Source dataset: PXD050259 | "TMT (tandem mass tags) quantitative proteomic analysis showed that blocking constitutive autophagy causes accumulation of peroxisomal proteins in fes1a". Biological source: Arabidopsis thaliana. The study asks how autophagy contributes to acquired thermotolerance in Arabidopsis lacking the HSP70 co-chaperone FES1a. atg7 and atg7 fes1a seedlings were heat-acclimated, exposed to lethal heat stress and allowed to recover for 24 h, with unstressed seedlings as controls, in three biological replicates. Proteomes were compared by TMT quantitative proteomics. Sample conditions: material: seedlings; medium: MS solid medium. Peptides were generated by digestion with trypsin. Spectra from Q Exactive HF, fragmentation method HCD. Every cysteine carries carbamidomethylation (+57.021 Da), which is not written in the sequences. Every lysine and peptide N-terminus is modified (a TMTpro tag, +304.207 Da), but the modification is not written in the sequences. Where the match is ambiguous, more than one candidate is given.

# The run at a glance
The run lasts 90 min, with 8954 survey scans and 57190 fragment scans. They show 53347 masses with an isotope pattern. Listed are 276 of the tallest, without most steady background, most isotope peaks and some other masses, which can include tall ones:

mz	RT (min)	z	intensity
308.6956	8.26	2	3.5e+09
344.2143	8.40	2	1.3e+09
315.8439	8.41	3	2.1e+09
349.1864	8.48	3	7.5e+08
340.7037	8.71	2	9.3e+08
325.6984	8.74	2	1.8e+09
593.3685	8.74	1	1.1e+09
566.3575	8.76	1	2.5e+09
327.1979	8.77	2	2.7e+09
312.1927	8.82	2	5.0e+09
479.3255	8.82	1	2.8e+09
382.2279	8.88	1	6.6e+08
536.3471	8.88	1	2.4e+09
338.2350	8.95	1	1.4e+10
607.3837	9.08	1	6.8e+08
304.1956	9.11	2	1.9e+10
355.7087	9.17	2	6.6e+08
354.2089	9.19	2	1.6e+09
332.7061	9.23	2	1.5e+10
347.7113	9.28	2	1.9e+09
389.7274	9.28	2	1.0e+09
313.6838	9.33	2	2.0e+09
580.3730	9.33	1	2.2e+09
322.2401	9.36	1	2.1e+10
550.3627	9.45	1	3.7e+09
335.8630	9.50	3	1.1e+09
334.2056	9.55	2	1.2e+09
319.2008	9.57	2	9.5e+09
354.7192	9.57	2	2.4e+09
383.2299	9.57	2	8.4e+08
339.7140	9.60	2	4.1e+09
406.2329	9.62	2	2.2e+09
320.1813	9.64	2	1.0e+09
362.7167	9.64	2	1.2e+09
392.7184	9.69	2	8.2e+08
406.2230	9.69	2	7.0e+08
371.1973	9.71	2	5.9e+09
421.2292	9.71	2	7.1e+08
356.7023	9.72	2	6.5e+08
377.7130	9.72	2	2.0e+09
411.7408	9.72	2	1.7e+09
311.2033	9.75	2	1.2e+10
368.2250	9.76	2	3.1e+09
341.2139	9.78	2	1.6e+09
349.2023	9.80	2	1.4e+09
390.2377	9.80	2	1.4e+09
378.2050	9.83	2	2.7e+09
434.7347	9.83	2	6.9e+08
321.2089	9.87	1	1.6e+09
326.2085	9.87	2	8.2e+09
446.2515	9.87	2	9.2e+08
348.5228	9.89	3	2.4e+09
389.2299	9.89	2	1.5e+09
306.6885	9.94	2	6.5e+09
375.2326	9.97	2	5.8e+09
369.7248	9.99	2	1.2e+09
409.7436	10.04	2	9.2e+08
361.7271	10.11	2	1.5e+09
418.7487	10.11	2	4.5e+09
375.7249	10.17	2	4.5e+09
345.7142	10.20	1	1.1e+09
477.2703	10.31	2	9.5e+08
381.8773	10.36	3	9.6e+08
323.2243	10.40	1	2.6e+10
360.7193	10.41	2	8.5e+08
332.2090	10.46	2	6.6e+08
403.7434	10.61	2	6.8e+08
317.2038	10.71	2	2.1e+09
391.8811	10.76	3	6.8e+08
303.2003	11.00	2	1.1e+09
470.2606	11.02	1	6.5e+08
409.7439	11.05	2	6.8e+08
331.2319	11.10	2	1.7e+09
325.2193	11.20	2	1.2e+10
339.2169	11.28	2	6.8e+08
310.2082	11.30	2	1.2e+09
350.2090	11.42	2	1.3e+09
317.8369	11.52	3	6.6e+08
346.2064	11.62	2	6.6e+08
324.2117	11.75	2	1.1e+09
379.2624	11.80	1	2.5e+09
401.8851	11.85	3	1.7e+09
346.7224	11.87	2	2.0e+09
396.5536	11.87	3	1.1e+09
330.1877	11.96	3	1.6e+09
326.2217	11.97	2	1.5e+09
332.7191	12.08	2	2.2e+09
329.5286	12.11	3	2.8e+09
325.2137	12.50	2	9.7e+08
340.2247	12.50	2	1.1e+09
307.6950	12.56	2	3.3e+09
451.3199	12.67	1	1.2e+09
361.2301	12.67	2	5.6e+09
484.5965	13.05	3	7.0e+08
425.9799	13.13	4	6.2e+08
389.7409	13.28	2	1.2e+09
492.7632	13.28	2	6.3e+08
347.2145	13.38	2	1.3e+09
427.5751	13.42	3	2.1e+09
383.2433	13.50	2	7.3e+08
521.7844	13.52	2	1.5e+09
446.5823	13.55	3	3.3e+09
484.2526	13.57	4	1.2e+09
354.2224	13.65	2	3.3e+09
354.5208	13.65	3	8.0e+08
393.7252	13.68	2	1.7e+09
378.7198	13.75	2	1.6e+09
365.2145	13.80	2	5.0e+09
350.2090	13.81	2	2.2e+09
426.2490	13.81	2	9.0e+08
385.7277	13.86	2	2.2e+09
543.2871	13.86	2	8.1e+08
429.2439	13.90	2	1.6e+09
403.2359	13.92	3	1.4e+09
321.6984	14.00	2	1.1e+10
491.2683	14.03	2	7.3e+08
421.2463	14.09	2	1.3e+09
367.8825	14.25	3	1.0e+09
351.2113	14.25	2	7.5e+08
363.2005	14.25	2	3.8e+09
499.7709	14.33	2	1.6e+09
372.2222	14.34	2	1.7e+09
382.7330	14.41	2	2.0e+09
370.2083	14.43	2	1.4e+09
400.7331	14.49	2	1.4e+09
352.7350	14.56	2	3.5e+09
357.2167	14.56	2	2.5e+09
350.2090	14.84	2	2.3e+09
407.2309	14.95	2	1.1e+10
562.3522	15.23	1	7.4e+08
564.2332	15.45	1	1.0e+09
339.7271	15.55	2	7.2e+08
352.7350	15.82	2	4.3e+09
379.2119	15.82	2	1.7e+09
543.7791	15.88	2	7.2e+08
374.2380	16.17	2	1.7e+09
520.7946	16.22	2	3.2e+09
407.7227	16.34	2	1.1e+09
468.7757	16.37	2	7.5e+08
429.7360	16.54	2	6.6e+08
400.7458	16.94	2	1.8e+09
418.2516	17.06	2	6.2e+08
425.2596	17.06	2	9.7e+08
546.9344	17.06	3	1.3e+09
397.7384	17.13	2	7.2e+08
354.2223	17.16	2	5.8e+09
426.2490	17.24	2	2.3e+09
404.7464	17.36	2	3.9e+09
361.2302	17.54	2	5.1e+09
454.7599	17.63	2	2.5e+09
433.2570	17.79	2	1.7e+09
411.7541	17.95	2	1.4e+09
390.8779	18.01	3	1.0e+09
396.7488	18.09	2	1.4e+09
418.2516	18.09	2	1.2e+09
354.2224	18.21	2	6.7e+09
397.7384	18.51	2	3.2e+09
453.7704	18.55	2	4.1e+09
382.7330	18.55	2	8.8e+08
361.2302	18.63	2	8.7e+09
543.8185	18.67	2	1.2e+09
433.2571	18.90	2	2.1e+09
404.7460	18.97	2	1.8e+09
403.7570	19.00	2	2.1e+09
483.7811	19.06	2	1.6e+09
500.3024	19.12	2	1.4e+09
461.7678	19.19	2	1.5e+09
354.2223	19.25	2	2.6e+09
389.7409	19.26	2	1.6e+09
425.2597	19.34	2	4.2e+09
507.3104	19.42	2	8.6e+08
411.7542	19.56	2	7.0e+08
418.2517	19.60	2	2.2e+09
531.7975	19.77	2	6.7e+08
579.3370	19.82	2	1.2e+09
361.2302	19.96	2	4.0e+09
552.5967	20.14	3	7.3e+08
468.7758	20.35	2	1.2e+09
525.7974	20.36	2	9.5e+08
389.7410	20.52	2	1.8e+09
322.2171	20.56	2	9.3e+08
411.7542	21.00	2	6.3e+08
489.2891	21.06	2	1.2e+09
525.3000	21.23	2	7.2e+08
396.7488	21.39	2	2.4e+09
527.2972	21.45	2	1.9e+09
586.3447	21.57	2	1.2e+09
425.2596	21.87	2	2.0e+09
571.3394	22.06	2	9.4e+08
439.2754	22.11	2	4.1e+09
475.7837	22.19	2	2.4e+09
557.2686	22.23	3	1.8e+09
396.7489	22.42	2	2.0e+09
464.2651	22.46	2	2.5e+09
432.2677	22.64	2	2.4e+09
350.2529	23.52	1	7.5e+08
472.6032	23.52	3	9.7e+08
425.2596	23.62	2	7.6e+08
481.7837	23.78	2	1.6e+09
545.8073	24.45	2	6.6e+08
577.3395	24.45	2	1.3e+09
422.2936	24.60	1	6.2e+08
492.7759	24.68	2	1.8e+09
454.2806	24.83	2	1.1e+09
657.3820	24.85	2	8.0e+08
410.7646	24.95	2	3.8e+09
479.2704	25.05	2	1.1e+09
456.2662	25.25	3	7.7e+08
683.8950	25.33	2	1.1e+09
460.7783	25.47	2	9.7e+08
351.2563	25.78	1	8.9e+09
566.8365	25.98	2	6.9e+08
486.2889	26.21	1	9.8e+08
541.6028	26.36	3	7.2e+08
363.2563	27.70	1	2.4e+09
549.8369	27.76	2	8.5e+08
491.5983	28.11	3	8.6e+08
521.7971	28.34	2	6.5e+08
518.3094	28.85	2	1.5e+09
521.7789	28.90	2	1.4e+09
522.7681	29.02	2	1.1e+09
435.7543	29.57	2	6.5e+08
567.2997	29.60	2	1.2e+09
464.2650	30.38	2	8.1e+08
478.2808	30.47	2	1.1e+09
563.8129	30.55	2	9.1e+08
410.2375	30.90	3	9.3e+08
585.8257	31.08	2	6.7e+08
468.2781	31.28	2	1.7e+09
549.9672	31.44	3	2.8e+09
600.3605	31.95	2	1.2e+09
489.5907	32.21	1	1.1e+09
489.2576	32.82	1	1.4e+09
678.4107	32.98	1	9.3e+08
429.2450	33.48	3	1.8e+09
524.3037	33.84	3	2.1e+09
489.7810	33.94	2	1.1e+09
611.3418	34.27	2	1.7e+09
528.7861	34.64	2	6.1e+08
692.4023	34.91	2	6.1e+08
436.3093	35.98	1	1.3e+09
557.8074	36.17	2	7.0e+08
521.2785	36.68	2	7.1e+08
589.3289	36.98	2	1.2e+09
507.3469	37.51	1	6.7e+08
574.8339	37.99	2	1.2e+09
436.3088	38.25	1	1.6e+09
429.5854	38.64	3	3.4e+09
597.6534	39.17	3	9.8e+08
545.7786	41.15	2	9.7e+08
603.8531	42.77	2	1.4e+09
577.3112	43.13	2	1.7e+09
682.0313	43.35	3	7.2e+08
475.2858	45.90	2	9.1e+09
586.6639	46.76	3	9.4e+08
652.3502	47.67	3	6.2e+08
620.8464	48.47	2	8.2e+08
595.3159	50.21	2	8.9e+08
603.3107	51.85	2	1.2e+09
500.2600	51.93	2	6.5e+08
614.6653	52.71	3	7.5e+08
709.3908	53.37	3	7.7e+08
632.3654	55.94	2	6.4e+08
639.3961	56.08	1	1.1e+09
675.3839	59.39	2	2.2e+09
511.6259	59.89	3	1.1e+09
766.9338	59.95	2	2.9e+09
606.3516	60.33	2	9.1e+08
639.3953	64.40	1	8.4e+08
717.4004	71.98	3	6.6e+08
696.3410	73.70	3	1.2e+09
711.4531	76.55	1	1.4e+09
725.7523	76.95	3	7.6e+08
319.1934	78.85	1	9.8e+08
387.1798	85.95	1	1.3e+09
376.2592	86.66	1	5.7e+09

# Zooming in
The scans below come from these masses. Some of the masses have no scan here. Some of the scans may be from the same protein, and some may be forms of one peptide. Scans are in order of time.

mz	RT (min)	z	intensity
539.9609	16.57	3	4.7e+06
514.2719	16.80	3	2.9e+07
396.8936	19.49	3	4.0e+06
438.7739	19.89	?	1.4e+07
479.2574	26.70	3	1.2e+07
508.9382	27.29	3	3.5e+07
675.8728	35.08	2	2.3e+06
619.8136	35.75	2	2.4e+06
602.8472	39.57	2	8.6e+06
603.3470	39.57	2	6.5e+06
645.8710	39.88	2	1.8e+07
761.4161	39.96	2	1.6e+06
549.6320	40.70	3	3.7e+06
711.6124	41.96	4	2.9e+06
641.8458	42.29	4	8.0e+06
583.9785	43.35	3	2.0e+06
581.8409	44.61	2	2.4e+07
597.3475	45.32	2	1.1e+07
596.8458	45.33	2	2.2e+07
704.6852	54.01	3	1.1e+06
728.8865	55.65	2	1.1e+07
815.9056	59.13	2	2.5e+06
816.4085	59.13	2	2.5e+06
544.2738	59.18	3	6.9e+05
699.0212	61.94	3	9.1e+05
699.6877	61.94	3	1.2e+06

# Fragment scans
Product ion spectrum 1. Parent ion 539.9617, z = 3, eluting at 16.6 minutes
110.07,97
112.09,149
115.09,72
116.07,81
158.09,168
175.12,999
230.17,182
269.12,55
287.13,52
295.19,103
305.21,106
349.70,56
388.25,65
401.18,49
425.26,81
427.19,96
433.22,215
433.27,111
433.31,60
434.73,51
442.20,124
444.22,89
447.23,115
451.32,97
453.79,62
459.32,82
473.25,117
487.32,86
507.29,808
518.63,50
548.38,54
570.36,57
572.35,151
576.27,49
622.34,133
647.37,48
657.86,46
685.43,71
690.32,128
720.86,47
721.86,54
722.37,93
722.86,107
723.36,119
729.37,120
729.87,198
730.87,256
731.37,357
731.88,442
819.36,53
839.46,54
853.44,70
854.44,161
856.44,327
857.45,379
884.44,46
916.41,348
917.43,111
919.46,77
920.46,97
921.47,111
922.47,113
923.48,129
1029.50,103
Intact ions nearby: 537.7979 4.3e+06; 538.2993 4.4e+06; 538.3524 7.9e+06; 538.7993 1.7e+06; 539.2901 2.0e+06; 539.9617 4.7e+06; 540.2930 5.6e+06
Fragment matches:
112.09 → immonium R-NH3
158.09 → y1-NH3
175.12 → y1
287.13 → y2-NH3
295.19 → b2++
305.21 → tag ion
401.18 → y7-H2O++
433.27 → b1
572.35 → b2-NH3
576.27 → y5
622.34 → b8++
657.86 → b9++
685.43 → b3-NH3
690.32 → y6
819.36 → y7
916.41 → y8
1029.50 → y9
Call: QRLPENSNAER - 99%

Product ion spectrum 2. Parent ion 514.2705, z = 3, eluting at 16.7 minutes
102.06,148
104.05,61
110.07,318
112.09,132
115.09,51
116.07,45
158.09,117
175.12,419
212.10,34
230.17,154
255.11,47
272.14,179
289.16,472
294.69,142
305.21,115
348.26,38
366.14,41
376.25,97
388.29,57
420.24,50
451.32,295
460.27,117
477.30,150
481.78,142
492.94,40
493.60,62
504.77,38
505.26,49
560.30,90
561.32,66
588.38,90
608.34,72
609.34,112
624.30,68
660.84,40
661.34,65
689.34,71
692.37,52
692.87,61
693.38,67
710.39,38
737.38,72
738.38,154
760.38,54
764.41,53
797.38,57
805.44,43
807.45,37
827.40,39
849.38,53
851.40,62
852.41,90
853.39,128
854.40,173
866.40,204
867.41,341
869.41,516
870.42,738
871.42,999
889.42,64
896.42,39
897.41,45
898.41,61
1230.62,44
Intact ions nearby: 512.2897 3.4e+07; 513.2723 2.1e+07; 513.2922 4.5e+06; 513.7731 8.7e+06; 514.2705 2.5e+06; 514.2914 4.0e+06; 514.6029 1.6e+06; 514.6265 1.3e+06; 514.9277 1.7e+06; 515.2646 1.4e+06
Fragment matches:
102.06 → immonium E
104.05 → immonium M
110.07 → immonium H
294.69 → y2++
305.21 → tag ion
451.32 → y1
492.94 → precursor-CH4SO+++
560.30 → b3-CH4SO
588.38 → y2
624.30 → b3
689.34 → b4-CH4SO
760.38 → b5-CH4SO
889.42 → b6-CH4SO
Call: GM(+15.99)DEAEHK - 90%

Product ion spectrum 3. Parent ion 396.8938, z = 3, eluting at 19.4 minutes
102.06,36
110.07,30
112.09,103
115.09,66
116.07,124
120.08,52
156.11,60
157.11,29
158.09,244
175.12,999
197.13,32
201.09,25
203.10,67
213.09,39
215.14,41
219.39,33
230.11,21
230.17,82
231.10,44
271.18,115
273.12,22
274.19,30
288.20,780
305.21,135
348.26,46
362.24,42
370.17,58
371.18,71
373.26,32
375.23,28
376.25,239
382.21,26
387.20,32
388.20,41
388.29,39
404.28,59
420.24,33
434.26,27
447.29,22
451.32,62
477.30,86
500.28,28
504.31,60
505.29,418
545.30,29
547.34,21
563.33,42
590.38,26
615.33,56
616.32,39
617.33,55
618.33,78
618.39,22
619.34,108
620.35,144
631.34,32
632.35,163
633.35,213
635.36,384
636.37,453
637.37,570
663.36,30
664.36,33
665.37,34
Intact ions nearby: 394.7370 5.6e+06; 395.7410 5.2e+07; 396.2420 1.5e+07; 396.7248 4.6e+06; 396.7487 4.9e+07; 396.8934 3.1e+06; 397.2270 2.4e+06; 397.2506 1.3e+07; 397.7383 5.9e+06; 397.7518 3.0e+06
Fragment matches:
102.06 → immonium E
112.09 → immonium R-NH3
157.11 → y1-H2O
158.09 → y1-NH3
175.12 → y1
274.19 → y2
305.21 → tag ion
348.26 → a1
376.25 → b1
447.29 → b2
500.28 → y4
504.31 → b3
Call: AAGANPEVR - 98%

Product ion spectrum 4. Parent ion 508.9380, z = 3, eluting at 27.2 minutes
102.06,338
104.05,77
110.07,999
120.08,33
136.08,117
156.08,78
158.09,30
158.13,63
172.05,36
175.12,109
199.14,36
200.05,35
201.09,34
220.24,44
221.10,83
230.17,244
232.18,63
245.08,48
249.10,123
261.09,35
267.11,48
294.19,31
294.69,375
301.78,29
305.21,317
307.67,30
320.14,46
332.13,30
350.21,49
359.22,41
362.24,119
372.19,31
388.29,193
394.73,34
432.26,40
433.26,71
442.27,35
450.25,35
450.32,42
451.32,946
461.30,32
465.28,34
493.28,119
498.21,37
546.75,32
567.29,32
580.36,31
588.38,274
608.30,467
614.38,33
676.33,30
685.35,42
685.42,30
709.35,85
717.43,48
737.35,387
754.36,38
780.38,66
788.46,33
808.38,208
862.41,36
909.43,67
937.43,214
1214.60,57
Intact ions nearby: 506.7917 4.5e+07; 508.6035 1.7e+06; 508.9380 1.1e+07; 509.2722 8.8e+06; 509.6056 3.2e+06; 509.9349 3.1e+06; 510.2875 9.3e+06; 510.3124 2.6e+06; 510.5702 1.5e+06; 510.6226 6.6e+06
Relative to scan 2, the neutral mass is about 16.00 Da lighter. Recurring here: scan 2's y1, y2 and y2++. Shifted by that mass: that scan's b3 to 608.30.
Fragment matches:
102.06 → immonium E
104.05 → immonium M
110.07 → immonium H
201.09 → EA internal
245.08 → DE internal
249.10 → EH-H2O internal
267.11 → EH internal
294.69 → y2++
305.21 → tag ion
350.21 → y3-H2O++
359.22 → y3++
362.24 → b1
394.73 → y4++
450.25 → y5-H2O++
451.32 → y1
465.28 → a2
493.28 → b2
588.38 → y2
608.30 → b3
709.35 → a4
717.43 → y3
737.35 → b4
788.46 → y4
808.38 → b5
909.43 → a6
937.43 → b6
Call: GMDEAEHK - 99%

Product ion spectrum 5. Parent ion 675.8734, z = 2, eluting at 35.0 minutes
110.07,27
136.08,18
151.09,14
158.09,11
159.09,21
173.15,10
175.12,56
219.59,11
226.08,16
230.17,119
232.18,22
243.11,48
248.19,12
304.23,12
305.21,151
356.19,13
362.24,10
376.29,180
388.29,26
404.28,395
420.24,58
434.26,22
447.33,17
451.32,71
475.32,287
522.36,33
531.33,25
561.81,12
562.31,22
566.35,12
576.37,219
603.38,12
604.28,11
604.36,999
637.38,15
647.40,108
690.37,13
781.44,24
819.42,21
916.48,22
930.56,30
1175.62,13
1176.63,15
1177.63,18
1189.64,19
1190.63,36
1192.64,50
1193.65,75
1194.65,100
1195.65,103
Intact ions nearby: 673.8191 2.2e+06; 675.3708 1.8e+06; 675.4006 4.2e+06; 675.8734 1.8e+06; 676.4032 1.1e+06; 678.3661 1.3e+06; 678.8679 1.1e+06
Fragment matches:
158.09 → y1-NH3
175.12 → y1
305.21 → tag ion
434.26 → b1
531.33 → y5
562.31 → b3
690.37 → b4
819.42 → b5
916.48 → y9
1175.62 → b9
1176.63 → b9 isotope
1177.63 → b9 2nd isotope
Call: EGAQELGSVR via the M+1 peak - 70%

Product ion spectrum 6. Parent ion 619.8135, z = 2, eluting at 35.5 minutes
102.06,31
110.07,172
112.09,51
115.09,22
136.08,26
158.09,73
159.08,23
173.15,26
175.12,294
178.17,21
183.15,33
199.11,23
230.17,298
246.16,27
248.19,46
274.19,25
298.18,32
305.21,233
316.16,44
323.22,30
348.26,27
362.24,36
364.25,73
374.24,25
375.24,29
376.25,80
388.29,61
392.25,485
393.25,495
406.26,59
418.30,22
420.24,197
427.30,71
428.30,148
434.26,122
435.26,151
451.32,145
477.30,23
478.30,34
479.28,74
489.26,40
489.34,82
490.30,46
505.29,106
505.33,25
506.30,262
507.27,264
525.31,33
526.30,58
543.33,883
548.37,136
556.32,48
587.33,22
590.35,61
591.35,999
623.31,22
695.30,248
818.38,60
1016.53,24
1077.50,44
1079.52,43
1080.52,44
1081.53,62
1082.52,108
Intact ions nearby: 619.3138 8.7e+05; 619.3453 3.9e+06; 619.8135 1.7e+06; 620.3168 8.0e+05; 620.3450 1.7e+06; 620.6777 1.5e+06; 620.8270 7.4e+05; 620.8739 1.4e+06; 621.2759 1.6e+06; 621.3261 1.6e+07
Fragment matches:
112.09 → immonium R-NH3
158.09 → y1-NH3
175.12 → y1
246.16 → y2
298.18 → PLS internal
305.21 → tag ion
316.16 → y3-NH3
392.25 → a1
420.24 → b1
525.31 → y5-H2O
526.30 → y5-NH3
543.33 → y5
695.30 → b3
818.38 → y7
Call: DCDPLSAR via the M+1 peak - 90%

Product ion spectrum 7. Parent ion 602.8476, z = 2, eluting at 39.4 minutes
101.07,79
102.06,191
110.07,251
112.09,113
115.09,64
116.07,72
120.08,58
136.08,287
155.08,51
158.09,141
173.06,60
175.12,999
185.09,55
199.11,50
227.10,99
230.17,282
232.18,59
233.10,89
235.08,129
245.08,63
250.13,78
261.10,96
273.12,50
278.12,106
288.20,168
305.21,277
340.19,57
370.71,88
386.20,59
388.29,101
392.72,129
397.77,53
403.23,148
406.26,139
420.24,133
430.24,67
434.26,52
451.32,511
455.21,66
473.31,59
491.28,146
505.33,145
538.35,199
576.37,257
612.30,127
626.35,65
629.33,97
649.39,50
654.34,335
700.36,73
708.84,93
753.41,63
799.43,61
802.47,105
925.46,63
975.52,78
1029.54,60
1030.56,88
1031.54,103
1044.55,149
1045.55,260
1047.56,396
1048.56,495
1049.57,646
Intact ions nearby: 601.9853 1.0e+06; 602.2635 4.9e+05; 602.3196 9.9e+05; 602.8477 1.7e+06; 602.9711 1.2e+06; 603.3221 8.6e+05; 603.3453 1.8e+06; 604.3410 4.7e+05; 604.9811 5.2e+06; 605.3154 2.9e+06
Fragment matches:
102.06 → immonium E
112.09 → immonium R-NH3
158.09 → y1-NH3
175.12 → y1
273.12 → y2-NH3
305.21 → tag ion
340.19 → PEL internal
386.20 → y3-NH3
403.23 → y3
406.26 → b1
455.21 → PELD internal
505.33 → b2
576.37 → b3
612.30 → y5-NH3
629.33 → y5
700.36 → y6
799.43 → y7
802.47 → b5
1030.56 → b7
Call: TVAPELDR - 98%

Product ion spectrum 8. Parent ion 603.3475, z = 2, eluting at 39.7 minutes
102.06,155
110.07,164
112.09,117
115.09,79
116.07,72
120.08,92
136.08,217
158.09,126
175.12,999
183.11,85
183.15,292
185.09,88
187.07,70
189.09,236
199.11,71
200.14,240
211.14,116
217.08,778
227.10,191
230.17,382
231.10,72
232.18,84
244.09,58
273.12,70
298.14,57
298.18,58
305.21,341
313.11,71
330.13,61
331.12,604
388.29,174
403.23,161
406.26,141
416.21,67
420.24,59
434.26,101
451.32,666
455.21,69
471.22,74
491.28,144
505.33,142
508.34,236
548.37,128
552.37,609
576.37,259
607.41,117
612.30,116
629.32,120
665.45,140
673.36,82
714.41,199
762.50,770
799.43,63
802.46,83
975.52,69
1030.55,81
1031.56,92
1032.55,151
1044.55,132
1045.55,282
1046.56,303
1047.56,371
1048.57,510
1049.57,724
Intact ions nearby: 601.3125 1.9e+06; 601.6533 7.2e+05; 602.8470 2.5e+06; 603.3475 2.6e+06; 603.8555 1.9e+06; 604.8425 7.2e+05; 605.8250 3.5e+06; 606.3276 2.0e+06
Fragment matches:
102.06 → immonium E
112.09 → immonium R-NH3
158.09 → y1-NH3
175.12 → y1
273.12 → y2-NH3
305.21 → tag ion
403.23 → y3
406.26 → b1
505.33 → b2
548.37 → a3
576.37 → b3
612.30 → y5-NH3
629.32 → y5
799.43 → y7
802.46 → b5
Call: TVAPELDR via the M+1 peak - 95%

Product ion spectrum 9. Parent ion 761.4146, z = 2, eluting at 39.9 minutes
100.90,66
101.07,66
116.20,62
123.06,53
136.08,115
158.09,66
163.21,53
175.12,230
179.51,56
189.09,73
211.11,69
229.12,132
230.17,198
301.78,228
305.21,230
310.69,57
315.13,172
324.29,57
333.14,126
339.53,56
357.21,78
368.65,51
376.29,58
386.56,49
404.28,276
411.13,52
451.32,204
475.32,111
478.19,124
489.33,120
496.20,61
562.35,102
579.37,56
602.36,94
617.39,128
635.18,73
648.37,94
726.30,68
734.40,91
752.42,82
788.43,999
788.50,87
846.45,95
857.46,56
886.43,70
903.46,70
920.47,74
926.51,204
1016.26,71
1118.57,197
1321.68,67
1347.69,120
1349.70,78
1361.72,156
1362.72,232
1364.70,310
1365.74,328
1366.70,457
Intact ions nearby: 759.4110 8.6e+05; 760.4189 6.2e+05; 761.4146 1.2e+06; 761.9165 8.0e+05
Fragment matches:
101.07 → immonium Q
158.09 → y1-NH3
175.12 → y1
305.21 → tag ion
315.13 → GEQ internal
376.29 → a1
404.28 → b1
475.32 → b2
562.35 → b3
602.36 → y5
734.40 → b5
752.42 → precursor-H2O++
788.43 → y7
886.43 → y8-NH3
903.46 → y8
920.47 → b7
1118.57 → y11
1347.69 → b11
Call: VASGN(+0.98)GEQVLSR - 99%

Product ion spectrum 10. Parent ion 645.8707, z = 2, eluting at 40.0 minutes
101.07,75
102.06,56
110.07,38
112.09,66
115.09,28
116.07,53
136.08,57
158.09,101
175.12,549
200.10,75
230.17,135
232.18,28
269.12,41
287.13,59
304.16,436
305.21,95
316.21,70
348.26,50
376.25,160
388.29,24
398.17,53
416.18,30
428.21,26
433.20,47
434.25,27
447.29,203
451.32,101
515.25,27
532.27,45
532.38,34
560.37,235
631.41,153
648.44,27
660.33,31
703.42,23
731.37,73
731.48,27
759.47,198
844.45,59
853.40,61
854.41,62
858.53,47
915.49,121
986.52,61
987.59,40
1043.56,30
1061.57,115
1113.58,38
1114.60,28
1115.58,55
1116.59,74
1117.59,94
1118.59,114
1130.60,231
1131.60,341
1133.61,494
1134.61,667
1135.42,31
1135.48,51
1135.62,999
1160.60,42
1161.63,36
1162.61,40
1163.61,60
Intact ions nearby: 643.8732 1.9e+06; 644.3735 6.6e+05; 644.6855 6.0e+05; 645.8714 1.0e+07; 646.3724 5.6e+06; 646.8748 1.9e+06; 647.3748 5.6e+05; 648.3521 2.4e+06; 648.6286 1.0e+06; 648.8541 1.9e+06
Fragment matches:
101.07 → immonium Q
102.06 → immonium E
112.09 → immonium R-NH3
158.09 → y1-NH3
175.12 → y1
287.13 → y2-NH3
304.16 → y2
305.21 → tag ion
348.26 → a1
376.25 → b1
416.18 → y3-NH3
428.21 → AQVE internal
433.20 → y3
447.29 → b2
515.25 → y4-NH3
532.27 → y4
532.38 → a3
560.37 → b3
631.41 → b4
660.33 → y5
731.37 → y6
731.48 → a5
759.47 → b5
844.45 → y7
858.53 → b6
915.49 → y8
987.59 → b7
Call: AAIAQVEER - 99%

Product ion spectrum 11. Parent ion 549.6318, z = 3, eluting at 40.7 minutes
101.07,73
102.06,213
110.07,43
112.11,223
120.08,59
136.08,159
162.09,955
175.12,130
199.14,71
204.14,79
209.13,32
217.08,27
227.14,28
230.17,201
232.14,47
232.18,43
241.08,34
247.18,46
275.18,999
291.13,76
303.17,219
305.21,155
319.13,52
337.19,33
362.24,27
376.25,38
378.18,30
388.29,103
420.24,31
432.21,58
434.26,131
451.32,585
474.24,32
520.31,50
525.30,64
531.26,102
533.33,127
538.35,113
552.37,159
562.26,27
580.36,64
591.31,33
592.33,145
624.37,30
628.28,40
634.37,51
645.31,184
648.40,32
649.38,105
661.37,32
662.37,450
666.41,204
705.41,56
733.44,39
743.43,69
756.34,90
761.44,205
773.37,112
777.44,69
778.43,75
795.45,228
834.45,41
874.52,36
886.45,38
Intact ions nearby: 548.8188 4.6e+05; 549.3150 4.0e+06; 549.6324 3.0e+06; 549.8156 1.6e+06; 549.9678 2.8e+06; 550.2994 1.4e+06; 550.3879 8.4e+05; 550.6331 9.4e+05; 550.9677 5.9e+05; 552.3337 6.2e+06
Fragment matches:
101.07 → immonium Q
102.06 → immonium E
175.12 → y1
305.21 → tag ion
434.26 → b1
474.24 → y4
531.26 → y5
533.33 → b2
628.28 → y6-NH3
634.37 → a3
645.31 → y6
662.37 → b3
733.44 → a4
743.43 → b4-H2O
756.34 → y7-NH3
761.44 → b4
773.37 → y7
874.52 → b5
886.45 → y8
Call: EVEVLQNGGNQR - 99%

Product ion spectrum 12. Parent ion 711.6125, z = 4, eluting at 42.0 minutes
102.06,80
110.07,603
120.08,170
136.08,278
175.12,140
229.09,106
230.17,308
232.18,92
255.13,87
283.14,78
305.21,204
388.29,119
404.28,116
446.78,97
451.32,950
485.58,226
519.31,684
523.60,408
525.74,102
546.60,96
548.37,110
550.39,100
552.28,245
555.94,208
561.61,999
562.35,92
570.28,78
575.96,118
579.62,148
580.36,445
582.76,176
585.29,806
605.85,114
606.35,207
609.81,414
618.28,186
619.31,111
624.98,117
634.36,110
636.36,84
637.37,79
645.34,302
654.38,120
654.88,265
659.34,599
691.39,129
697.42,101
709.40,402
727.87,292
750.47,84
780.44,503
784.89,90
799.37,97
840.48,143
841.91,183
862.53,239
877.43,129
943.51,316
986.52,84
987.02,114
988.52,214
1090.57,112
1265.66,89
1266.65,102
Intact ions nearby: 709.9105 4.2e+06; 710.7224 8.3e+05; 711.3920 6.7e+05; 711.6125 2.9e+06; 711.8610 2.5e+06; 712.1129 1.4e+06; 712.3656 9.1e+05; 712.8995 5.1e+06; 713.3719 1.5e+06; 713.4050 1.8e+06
Fragment matches:
102.06 → immonium E
110.07 → immonium H
120.08 → immonium F
136.08 → immonium Y
229.09 → NN internal
305.21 → tag ion
404.28 → b1
451.32 → y1
485.58 → b10+++
519.31 → b2
523.60 → b11+++
561.61 → b12+++
562.35 → y2-H2O
580.36 → y2
585.29 → b13+++
609.81 → b8++
659.34 → b9++
691.39 → y3-H2O
709.40 → y3
727.87 → b10++
780.44 → y4
784.89 → b11++
841.91 → b12++
877.43 → b13++
943.51 → y5
1090.57 → y6
Call: VDERGENNVHNNAFYAEEK - 99%

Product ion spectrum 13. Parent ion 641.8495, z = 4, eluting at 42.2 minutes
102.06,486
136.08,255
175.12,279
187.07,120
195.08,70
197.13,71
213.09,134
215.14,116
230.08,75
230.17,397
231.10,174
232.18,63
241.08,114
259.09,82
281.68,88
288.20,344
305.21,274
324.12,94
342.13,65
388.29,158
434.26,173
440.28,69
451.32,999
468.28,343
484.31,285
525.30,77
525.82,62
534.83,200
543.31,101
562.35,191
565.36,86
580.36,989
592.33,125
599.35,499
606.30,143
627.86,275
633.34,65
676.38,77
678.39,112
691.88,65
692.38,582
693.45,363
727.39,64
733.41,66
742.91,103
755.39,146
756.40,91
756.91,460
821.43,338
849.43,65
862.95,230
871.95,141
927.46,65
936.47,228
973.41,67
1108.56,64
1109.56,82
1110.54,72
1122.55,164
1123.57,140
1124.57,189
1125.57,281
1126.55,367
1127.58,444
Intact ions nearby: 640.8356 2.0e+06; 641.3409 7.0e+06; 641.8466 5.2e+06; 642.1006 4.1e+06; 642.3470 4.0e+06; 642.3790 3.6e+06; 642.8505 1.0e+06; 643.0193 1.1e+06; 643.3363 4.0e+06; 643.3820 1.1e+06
Fragment matches:
102.06 → immonium E
187.07 → EG internal
213.09 → TE-H2O internal
231.10 → TE internal
241.08 → EE-H2O internal
259.09 → EE internal
281.68 → y2-H2O++
305.21 → tag ion
434.26 → b1
451.32 → y1
484.31 → b3++
525.82 → b4-H2O++
534.83 → b4++
562.35 → y2-H2O
580.36 → y2
599.35 → b5++
627.86 → b6++
692.38 → b7++
693.45 → y3
756.91 → b8++
821.43 → b9++
862.95 → b10-H2O++
871.95 → b10++
927.46 → b11-H2O++
936.47 → b11++
Call: ETKTEGEEETEIEK - 99%

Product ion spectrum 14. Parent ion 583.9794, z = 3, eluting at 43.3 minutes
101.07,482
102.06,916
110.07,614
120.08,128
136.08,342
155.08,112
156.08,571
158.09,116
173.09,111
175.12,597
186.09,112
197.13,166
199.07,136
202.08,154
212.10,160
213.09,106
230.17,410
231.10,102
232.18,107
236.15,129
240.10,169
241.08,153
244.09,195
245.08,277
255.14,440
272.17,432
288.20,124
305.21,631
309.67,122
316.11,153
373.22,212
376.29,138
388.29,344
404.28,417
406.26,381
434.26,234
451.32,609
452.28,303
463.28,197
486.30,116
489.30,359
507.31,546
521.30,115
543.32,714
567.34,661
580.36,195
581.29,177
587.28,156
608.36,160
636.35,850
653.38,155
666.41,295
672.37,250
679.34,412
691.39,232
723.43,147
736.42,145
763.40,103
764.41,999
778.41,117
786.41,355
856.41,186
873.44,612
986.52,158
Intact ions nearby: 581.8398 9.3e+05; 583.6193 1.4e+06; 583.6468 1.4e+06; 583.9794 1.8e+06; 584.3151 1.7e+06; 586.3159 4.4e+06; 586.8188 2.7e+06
Fragment matches:
101.07 → immonium Q
102.06 → immonium E
158.09 → y1-NH3
175.12 → y1
255.14 → y2-NH3
272.17 → y2
305.21 → tag ion
373.22 → y3
406.26 → b1
486.30 → y4
489.30 → b2-H2O
507.31 → b2
543.32 → y5
608.36 → a3
636.35 → b3
672.37 → y6
736.42 → a4
764.41 → b4
786.41 → y7
856.41 → y8-NH3
873.44 → y8
986.52 → y9
Call: TTEQLSNEGLTPR - 99%

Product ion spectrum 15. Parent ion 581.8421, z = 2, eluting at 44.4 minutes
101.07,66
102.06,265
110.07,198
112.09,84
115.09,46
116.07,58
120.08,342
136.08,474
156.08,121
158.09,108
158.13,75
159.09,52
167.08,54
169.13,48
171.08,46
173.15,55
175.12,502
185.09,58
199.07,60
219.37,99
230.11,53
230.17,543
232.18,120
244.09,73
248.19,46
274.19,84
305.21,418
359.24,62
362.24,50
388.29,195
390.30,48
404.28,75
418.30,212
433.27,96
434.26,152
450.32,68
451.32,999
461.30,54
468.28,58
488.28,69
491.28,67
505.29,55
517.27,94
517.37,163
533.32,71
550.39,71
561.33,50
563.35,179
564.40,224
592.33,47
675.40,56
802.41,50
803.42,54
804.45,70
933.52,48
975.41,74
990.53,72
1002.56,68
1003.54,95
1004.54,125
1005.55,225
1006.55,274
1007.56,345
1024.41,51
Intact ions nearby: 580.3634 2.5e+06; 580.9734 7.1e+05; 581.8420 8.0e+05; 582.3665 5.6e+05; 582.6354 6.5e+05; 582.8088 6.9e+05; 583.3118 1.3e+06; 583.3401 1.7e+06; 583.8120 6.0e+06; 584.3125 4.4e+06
Fragment matches:
101.07 → immonium Q
102.06 → immonium E
112.09 → immonium R-NH3
158.09 → y1-NH3
175.12 → y1
305.21 → tag ion
359.24 → y3
433.27 → b1
488.28 → y4
675.40 → b3
804.45 → b4
Call: QIEELAR - 60%; alternatively QELEAIR - 25%
The fragments do not clearly separate these candidates.

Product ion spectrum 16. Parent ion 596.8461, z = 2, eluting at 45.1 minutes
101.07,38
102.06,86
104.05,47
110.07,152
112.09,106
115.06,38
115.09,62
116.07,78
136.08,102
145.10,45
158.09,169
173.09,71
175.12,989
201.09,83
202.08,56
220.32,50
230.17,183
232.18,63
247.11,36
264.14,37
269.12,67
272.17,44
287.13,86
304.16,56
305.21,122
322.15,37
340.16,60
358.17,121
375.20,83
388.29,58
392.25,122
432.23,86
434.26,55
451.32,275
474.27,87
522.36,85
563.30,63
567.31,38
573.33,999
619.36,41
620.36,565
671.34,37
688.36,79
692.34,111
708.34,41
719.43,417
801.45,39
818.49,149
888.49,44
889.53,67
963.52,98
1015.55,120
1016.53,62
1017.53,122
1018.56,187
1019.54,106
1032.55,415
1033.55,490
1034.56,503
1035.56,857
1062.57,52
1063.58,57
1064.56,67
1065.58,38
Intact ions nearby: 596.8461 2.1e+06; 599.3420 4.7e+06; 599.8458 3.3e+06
Fragment matches:
102.06 → immonium E
112.09 → immonium R-NH3
158.09 → y1-NH3
173.09 → AE-CO internal
175.12 → y1
201.09 → AE internal
287.13 → y2-NH3
304.16 → y2
305.21 → tag ion
358.17 → y3-NH3
375.20 → y3
392.25 → b1
474.27 → y4
573.33 → y5
620.36 → b3
671.34 → y6-NH3
688.36 → y6
719.43 → b4
801.45 → y7
818.49 → b5
889.53 → b6
Call: SLDVVAER - 99%

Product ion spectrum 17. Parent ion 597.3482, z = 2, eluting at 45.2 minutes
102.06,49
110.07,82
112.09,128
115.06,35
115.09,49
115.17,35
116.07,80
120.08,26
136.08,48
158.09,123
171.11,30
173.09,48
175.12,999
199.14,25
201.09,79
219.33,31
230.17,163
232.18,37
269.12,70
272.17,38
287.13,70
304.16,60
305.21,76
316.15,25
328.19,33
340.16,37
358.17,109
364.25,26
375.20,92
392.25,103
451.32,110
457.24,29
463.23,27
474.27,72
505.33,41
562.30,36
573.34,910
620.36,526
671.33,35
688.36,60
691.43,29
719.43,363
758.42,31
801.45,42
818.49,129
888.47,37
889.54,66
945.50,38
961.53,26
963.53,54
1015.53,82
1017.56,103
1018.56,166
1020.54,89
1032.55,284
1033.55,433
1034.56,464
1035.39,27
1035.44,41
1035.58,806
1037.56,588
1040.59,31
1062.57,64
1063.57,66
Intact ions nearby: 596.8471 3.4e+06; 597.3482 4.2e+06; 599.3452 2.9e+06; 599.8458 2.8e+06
Fragment matches:
102.06 → immonium E
112.09 → immonium R-NH3
158.09 → y1-NH3
171.11 → VA internal
173.09 → AE-CO internal
175.12 → y1
199.14 → VV internal
201.09 → AE internal
287.13 → y2-NH3
304.16 → y2
305.21 → tag ion
328.19 → LDV internal
358.17 → y3-NH3
364.25 → a1
375.20 → y3
392.25 → b1
457.24 → y4-NH3
474.27 → y4
505.33 → b2
573.34 → y5
620.36 → b3
671.33 → y6-NH3
688.36 → y6
691.43 → a4
719.43 → b4
801.45 → y7
818.49 → b5
889.54 → b6
Call: SLDVVAER via the M+1 peak - 99%

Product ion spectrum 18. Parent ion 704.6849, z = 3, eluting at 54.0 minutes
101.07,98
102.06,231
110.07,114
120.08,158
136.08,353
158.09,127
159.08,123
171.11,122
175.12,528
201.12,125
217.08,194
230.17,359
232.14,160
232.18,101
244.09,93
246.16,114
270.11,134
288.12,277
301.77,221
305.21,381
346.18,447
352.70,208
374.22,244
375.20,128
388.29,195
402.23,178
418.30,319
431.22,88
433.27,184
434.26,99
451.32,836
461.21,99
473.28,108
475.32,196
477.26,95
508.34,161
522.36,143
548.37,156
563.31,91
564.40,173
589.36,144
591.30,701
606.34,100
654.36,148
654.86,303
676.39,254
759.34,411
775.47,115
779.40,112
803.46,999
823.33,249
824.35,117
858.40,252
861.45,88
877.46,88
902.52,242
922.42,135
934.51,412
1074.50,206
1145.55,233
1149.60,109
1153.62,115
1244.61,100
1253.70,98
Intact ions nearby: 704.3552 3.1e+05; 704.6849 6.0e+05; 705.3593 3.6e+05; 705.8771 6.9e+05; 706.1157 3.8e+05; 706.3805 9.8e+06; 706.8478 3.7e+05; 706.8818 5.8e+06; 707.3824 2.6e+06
Fragment matches:
101.07 → immonium Q
102.06 → immonium E
158.09 → y1-NH3
175.12 → y1
270.11 → ASE-H2O internal
288.12 → ASE internal
305.21 → tag ion
346.18 → y3
418.30 → b1
461.21 → y4
475.32 → b2
589.36 → b3
759.34 → y7-CH4SO
775.47 → a5
803.46 → b5
823.33 → y7
858.40 → y8-CH4SO
902.52 → b6
Call: LGNDVVASEVSM(+15.99)QDGNR via the M+1 peak - 99%

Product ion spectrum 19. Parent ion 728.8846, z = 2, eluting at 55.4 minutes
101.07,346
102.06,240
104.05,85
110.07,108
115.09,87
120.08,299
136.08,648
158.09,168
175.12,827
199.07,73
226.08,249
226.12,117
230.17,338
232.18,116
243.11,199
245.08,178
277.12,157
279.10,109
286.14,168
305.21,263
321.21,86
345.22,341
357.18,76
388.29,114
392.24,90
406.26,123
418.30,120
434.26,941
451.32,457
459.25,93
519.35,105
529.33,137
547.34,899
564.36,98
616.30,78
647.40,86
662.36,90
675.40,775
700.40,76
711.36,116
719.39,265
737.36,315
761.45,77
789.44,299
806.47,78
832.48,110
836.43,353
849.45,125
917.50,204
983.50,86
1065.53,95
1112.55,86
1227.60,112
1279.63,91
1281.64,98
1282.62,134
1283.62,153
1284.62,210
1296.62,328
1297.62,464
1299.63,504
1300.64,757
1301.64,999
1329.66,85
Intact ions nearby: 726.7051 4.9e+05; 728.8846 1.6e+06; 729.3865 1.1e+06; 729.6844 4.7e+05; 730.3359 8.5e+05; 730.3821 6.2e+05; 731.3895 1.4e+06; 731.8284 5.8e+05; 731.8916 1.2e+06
Fragment matches:
102.06 → immonium E
120.08 → immonium F
158.09 → y1-NH3
175.12 → y1
305.21 → tag ion
345.22 → y3
392.24 → b1
737.36 → b4
836.43 → b5
849.45 → y7
983.50 → b6
Call: SSEEVFEAVR - 99%

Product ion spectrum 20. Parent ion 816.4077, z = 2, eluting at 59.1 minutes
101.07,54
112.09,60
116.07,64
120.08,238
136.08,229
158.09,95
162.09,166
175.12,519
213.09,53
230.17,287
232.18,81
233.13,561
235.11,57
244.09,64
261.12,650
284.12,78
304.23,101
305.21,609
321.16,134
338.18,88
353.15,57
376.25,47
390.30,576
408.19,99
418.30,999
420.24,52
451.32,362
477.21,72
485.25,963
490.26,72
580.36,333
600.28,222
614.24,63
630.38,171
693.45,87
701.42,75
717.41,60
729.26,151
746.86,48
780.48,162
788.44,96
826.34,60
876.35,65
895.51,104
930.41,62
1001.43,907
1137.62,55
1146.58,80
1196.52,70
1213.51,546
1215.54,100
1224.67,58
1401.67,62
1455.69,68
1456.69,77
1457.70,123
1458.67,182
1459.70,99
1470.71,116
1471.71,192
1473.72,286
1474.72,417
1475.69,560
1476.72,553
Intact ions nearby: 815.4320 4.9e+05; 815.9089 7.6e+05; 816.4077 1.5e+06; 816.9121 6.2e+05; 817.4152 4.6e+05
Fragment matches:
112.09 → immonium R-NH3
120.08 → immonium F
136.08 → immonium Y
158.09 → y1-NH3
175.12 → y1
213.09 → PD internal
244.09 → NE internal
284.12 → PDA internal
305.21 → tag ion
321.16 → y2-NH3
338.18 → y2
390.30 → a1
418.30 → b1
485.25 → y3
600.28 → y4
614.24 → PDASNE internal
630.38 → b3
701.42 → b4
826.34 → y6-NH3
1001.43 → y8
1213.51 → y10
1456.69 → b10
1457.70 → b10 isotope
Call: LPDASNEDFYR via the M+1 peak - 99%

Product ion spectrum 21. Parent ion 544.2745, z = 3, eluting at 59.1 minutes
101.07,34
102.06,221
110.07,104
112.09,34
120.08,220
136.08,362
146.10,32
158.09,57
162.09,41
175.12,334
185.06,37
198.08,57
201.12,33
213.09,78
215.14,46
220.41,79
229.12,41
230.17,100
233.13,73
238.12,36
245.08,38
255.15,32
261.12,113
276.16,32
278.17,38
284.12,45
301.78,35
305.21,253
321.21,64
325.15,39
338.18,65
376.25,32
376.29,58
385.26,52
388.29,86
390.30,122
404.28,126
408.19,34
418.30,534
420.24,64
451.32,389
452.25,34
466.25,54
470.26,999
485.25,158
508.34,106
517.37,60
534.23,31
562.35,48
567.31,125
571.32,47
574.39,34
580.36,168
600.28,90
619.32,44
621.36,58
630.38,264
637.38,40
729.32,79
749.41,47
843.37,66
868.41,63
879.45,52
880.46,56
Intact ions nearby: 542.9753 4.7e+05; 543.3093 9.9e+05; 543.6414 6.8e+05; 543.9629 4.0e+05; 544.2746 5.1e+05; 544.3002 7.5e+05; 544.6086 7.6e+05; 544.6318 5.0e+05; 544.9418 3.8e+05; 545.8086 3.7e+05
Fragment matches:
102.06 → immonium E
112.09 → immonium R-NH3
120.08 → immonium F
136.08 → immonium Y
158.09 → y1-NH3
175.12 → y1
284.12 → PDA internal
305.21 → tag ion
338.18 → y2
390.30 → a1
418.30 → b1
485.25 → y3
600.28 → y4
630.38 → b3
729.32 → y5
843.37 → y6
Call: LPDASNEDFYR - 99%

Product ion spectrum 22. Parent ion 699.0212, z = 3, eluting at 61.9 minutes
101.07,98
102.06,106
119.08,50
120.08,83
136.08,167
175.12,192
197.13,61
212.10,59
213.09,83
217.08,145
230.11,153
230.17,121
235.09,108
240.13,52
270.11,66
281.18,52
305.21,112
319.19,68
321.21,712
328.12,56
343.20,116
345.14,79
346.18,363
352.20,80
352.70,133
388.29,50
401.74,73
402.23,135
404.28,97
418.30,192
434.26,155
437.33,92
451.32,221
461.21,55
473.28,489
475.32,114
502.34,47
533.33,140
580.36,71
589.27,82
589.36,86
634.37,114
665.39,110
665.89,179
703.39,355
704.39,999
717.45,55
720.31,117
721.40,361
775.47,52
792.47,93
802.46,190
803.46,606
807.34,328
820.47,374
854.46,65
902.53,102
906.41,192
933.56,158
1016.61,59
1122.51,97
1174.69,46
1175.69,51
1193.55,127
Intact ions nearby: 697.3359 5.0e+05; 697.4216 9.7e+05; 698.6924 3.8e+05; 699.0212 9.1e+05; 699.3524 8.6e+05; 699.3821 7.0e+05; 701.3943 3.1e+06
Fragment matches:
101.07 → immonium Q
102.06 → immonium E
175.12 → y1
305.21 → tag ion
346.18 → y3
418.30 → b1
461.21 → y4
475.32 → b2
589.27 → y5
589.36 → b3
704.39 → b4
720.31 → y6
775.47 → a5
803.46 → b5
807.34 → y7
902.53 → b6
906.41 → y8
Call: LGNDVVASEVSMQDGNR - 99%

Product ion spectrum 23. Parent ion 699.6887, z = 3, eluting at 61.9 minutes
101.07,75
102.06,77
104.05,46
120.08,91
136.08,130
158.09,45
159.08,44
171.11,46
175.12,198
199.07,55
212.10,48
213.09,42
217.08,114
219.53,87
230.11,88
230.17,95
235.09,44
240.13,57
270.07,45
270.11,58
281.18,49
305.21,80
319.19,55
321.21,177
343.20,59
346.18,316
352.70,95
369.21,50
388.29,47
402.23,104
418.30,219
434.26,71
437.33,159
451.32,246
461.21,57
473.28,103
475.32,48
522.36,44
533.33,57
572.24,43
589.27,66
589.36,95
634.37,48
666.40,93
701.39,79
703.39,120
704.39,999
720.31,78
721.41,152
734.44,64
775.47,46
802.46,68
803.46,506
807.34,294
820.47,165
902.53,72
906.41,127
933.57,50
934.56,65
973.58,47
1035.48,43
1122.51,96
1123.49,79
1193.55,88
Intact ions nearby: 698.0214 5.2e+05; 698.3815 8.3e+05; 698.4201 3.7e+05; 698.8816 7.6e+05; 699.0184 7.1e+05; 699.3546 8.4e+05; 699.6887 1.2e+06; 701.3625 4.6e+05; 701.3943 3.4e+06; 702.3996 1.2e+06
Fragment matches:
101.07 → immonium Q
102.06 → immonium E
104.05 → immonium M
158.09 → y1-NH3
159.08 → AS internal
171.11 → VA internal
175.12 → y1
199.07 → SE-H2O internal
217.08 → SE internal
305.21 → tag ion
346.18 → y3
418.30 → b1
461.21 → y4
475.32 → b2
572.24 → y5-NH3
589.27 → y5
589.36 → b3
704.39 → b4
720.31 → y6
775.47 → a5
803.46 → b5
807.34 → y7
902.53 → b6
906.41 → y8
Call: LGNDVVASEVSMQDGNR via the M+2 peak - 99%

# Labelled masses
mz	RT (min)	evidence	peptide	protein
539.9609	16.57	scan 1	QRLPENSNAER	AGD14
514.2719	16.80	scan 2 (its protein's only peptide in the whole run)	GM(+15.99)DEAEHK	AAO1 (rests on one peptide)
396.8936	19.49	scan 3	AAGANPEVR	CuAOzeta
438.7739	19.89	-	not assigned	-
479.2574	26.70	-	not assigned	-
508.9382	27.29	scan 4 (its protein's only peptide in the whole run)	GMDEAEHK	AAO1 (rests on one peptide)
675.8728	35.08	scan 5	EGAQELGSVR via the M+1 peak (uncertain)	CALS12, if the peptide is right
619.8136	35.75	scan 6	DCDPLSAR via the M+1 peak	CuAOzeta
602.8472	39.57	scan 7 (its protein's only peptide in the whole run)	TVAPELDR	ARPC2A (rests on one peptide)
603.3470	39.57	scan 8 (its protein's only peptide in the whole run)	TVAPELDR via the M+1 peak	ARPC2A (rests on one peptide)
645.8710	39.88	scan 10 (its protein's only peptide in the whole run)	AAIAQVEER	GSTU18 (rests on one peptide)
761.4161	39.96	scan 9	VASGN(+0.98)GEQVLSR	CALS12
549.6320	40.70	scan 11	EVEVLQNGGNQR	AGD14
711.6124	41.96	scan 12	VDERGENNVHNNAFYAEEK	CuAOzeta
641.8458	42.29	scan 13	ETKTEGEEETEIEK	UGT75B1
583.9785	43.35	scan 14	TTEQLSNEGLTPR	CALS12
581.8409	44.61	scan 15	QIEELAR (uncertain)	UGT75B1 (or a close relative), if the peptide is right
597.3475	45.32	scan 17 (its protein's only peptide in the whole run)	SLDVVAER via the M+1 peak	Uncharacterized protein (A0A654EMV5) (rests on one peptide)
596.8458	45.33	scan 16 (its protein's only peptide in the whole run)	SLDVVAER	Uncharacterized protein (A0A654EMV5) (rests on one peptide)
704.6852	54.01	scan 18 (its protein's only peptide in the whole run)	LGNDVVASEVSM(+15.99)QDGNR via the M+1 peak	Pleckstrin homology (PH) domain-containing protein (F4JNE2) (rests on one peptide)
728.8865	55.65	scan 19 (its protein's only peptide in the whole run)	SSEEVFEAVR	UMP-CMP kinase (A0A178VKQ6) (rests on one peptide)
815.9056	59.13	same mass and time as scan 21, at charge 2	LPDASNEDFYR	CALS12
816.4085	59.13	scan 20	LPDASNEDFYR via the M+1 peak	CALS12
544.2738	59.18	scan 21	LPDASNEDFYR	CALS12
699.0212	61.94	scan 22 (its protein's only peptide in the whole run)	LGNDVVASEVSMQDGNR	Pleckstrin homology (PH) domain-containing protein (F4JNE2) (rests on one peptide)
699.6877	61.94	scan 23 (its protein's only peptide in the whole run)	LGNDVVASEVSMQDGNR via the M+2 peak	Pleckstrin homology (PH) domain-containing protein (F4JNE2) (rests on one peptide)

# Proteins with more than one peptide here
- Scans 1 and 11: 2 peptides of Probable ADP-ribosylation factor GTPase-activating protein AGD14 (AGD14, Q8RXE7). These scans cover residues 73-84 and 98-108 of its 649 residues.
- Scans 3, 6 and 12: 3 peptides of Amine oxidase [copper-containing] zeta, peroxisomal (CuAOzeta, Q8L866). These scans cover residues 99-107, 576-594 and 605-612 of its 776 residues.
- Scans 9, 14, 20 and 21: 3 peptides of Callose synthase 12 (CALS12, Q9ZT82). These scans cover residues 823-835, 849-859 and 1317-1328 of its 1780 residues. Scan 5 may belong here too.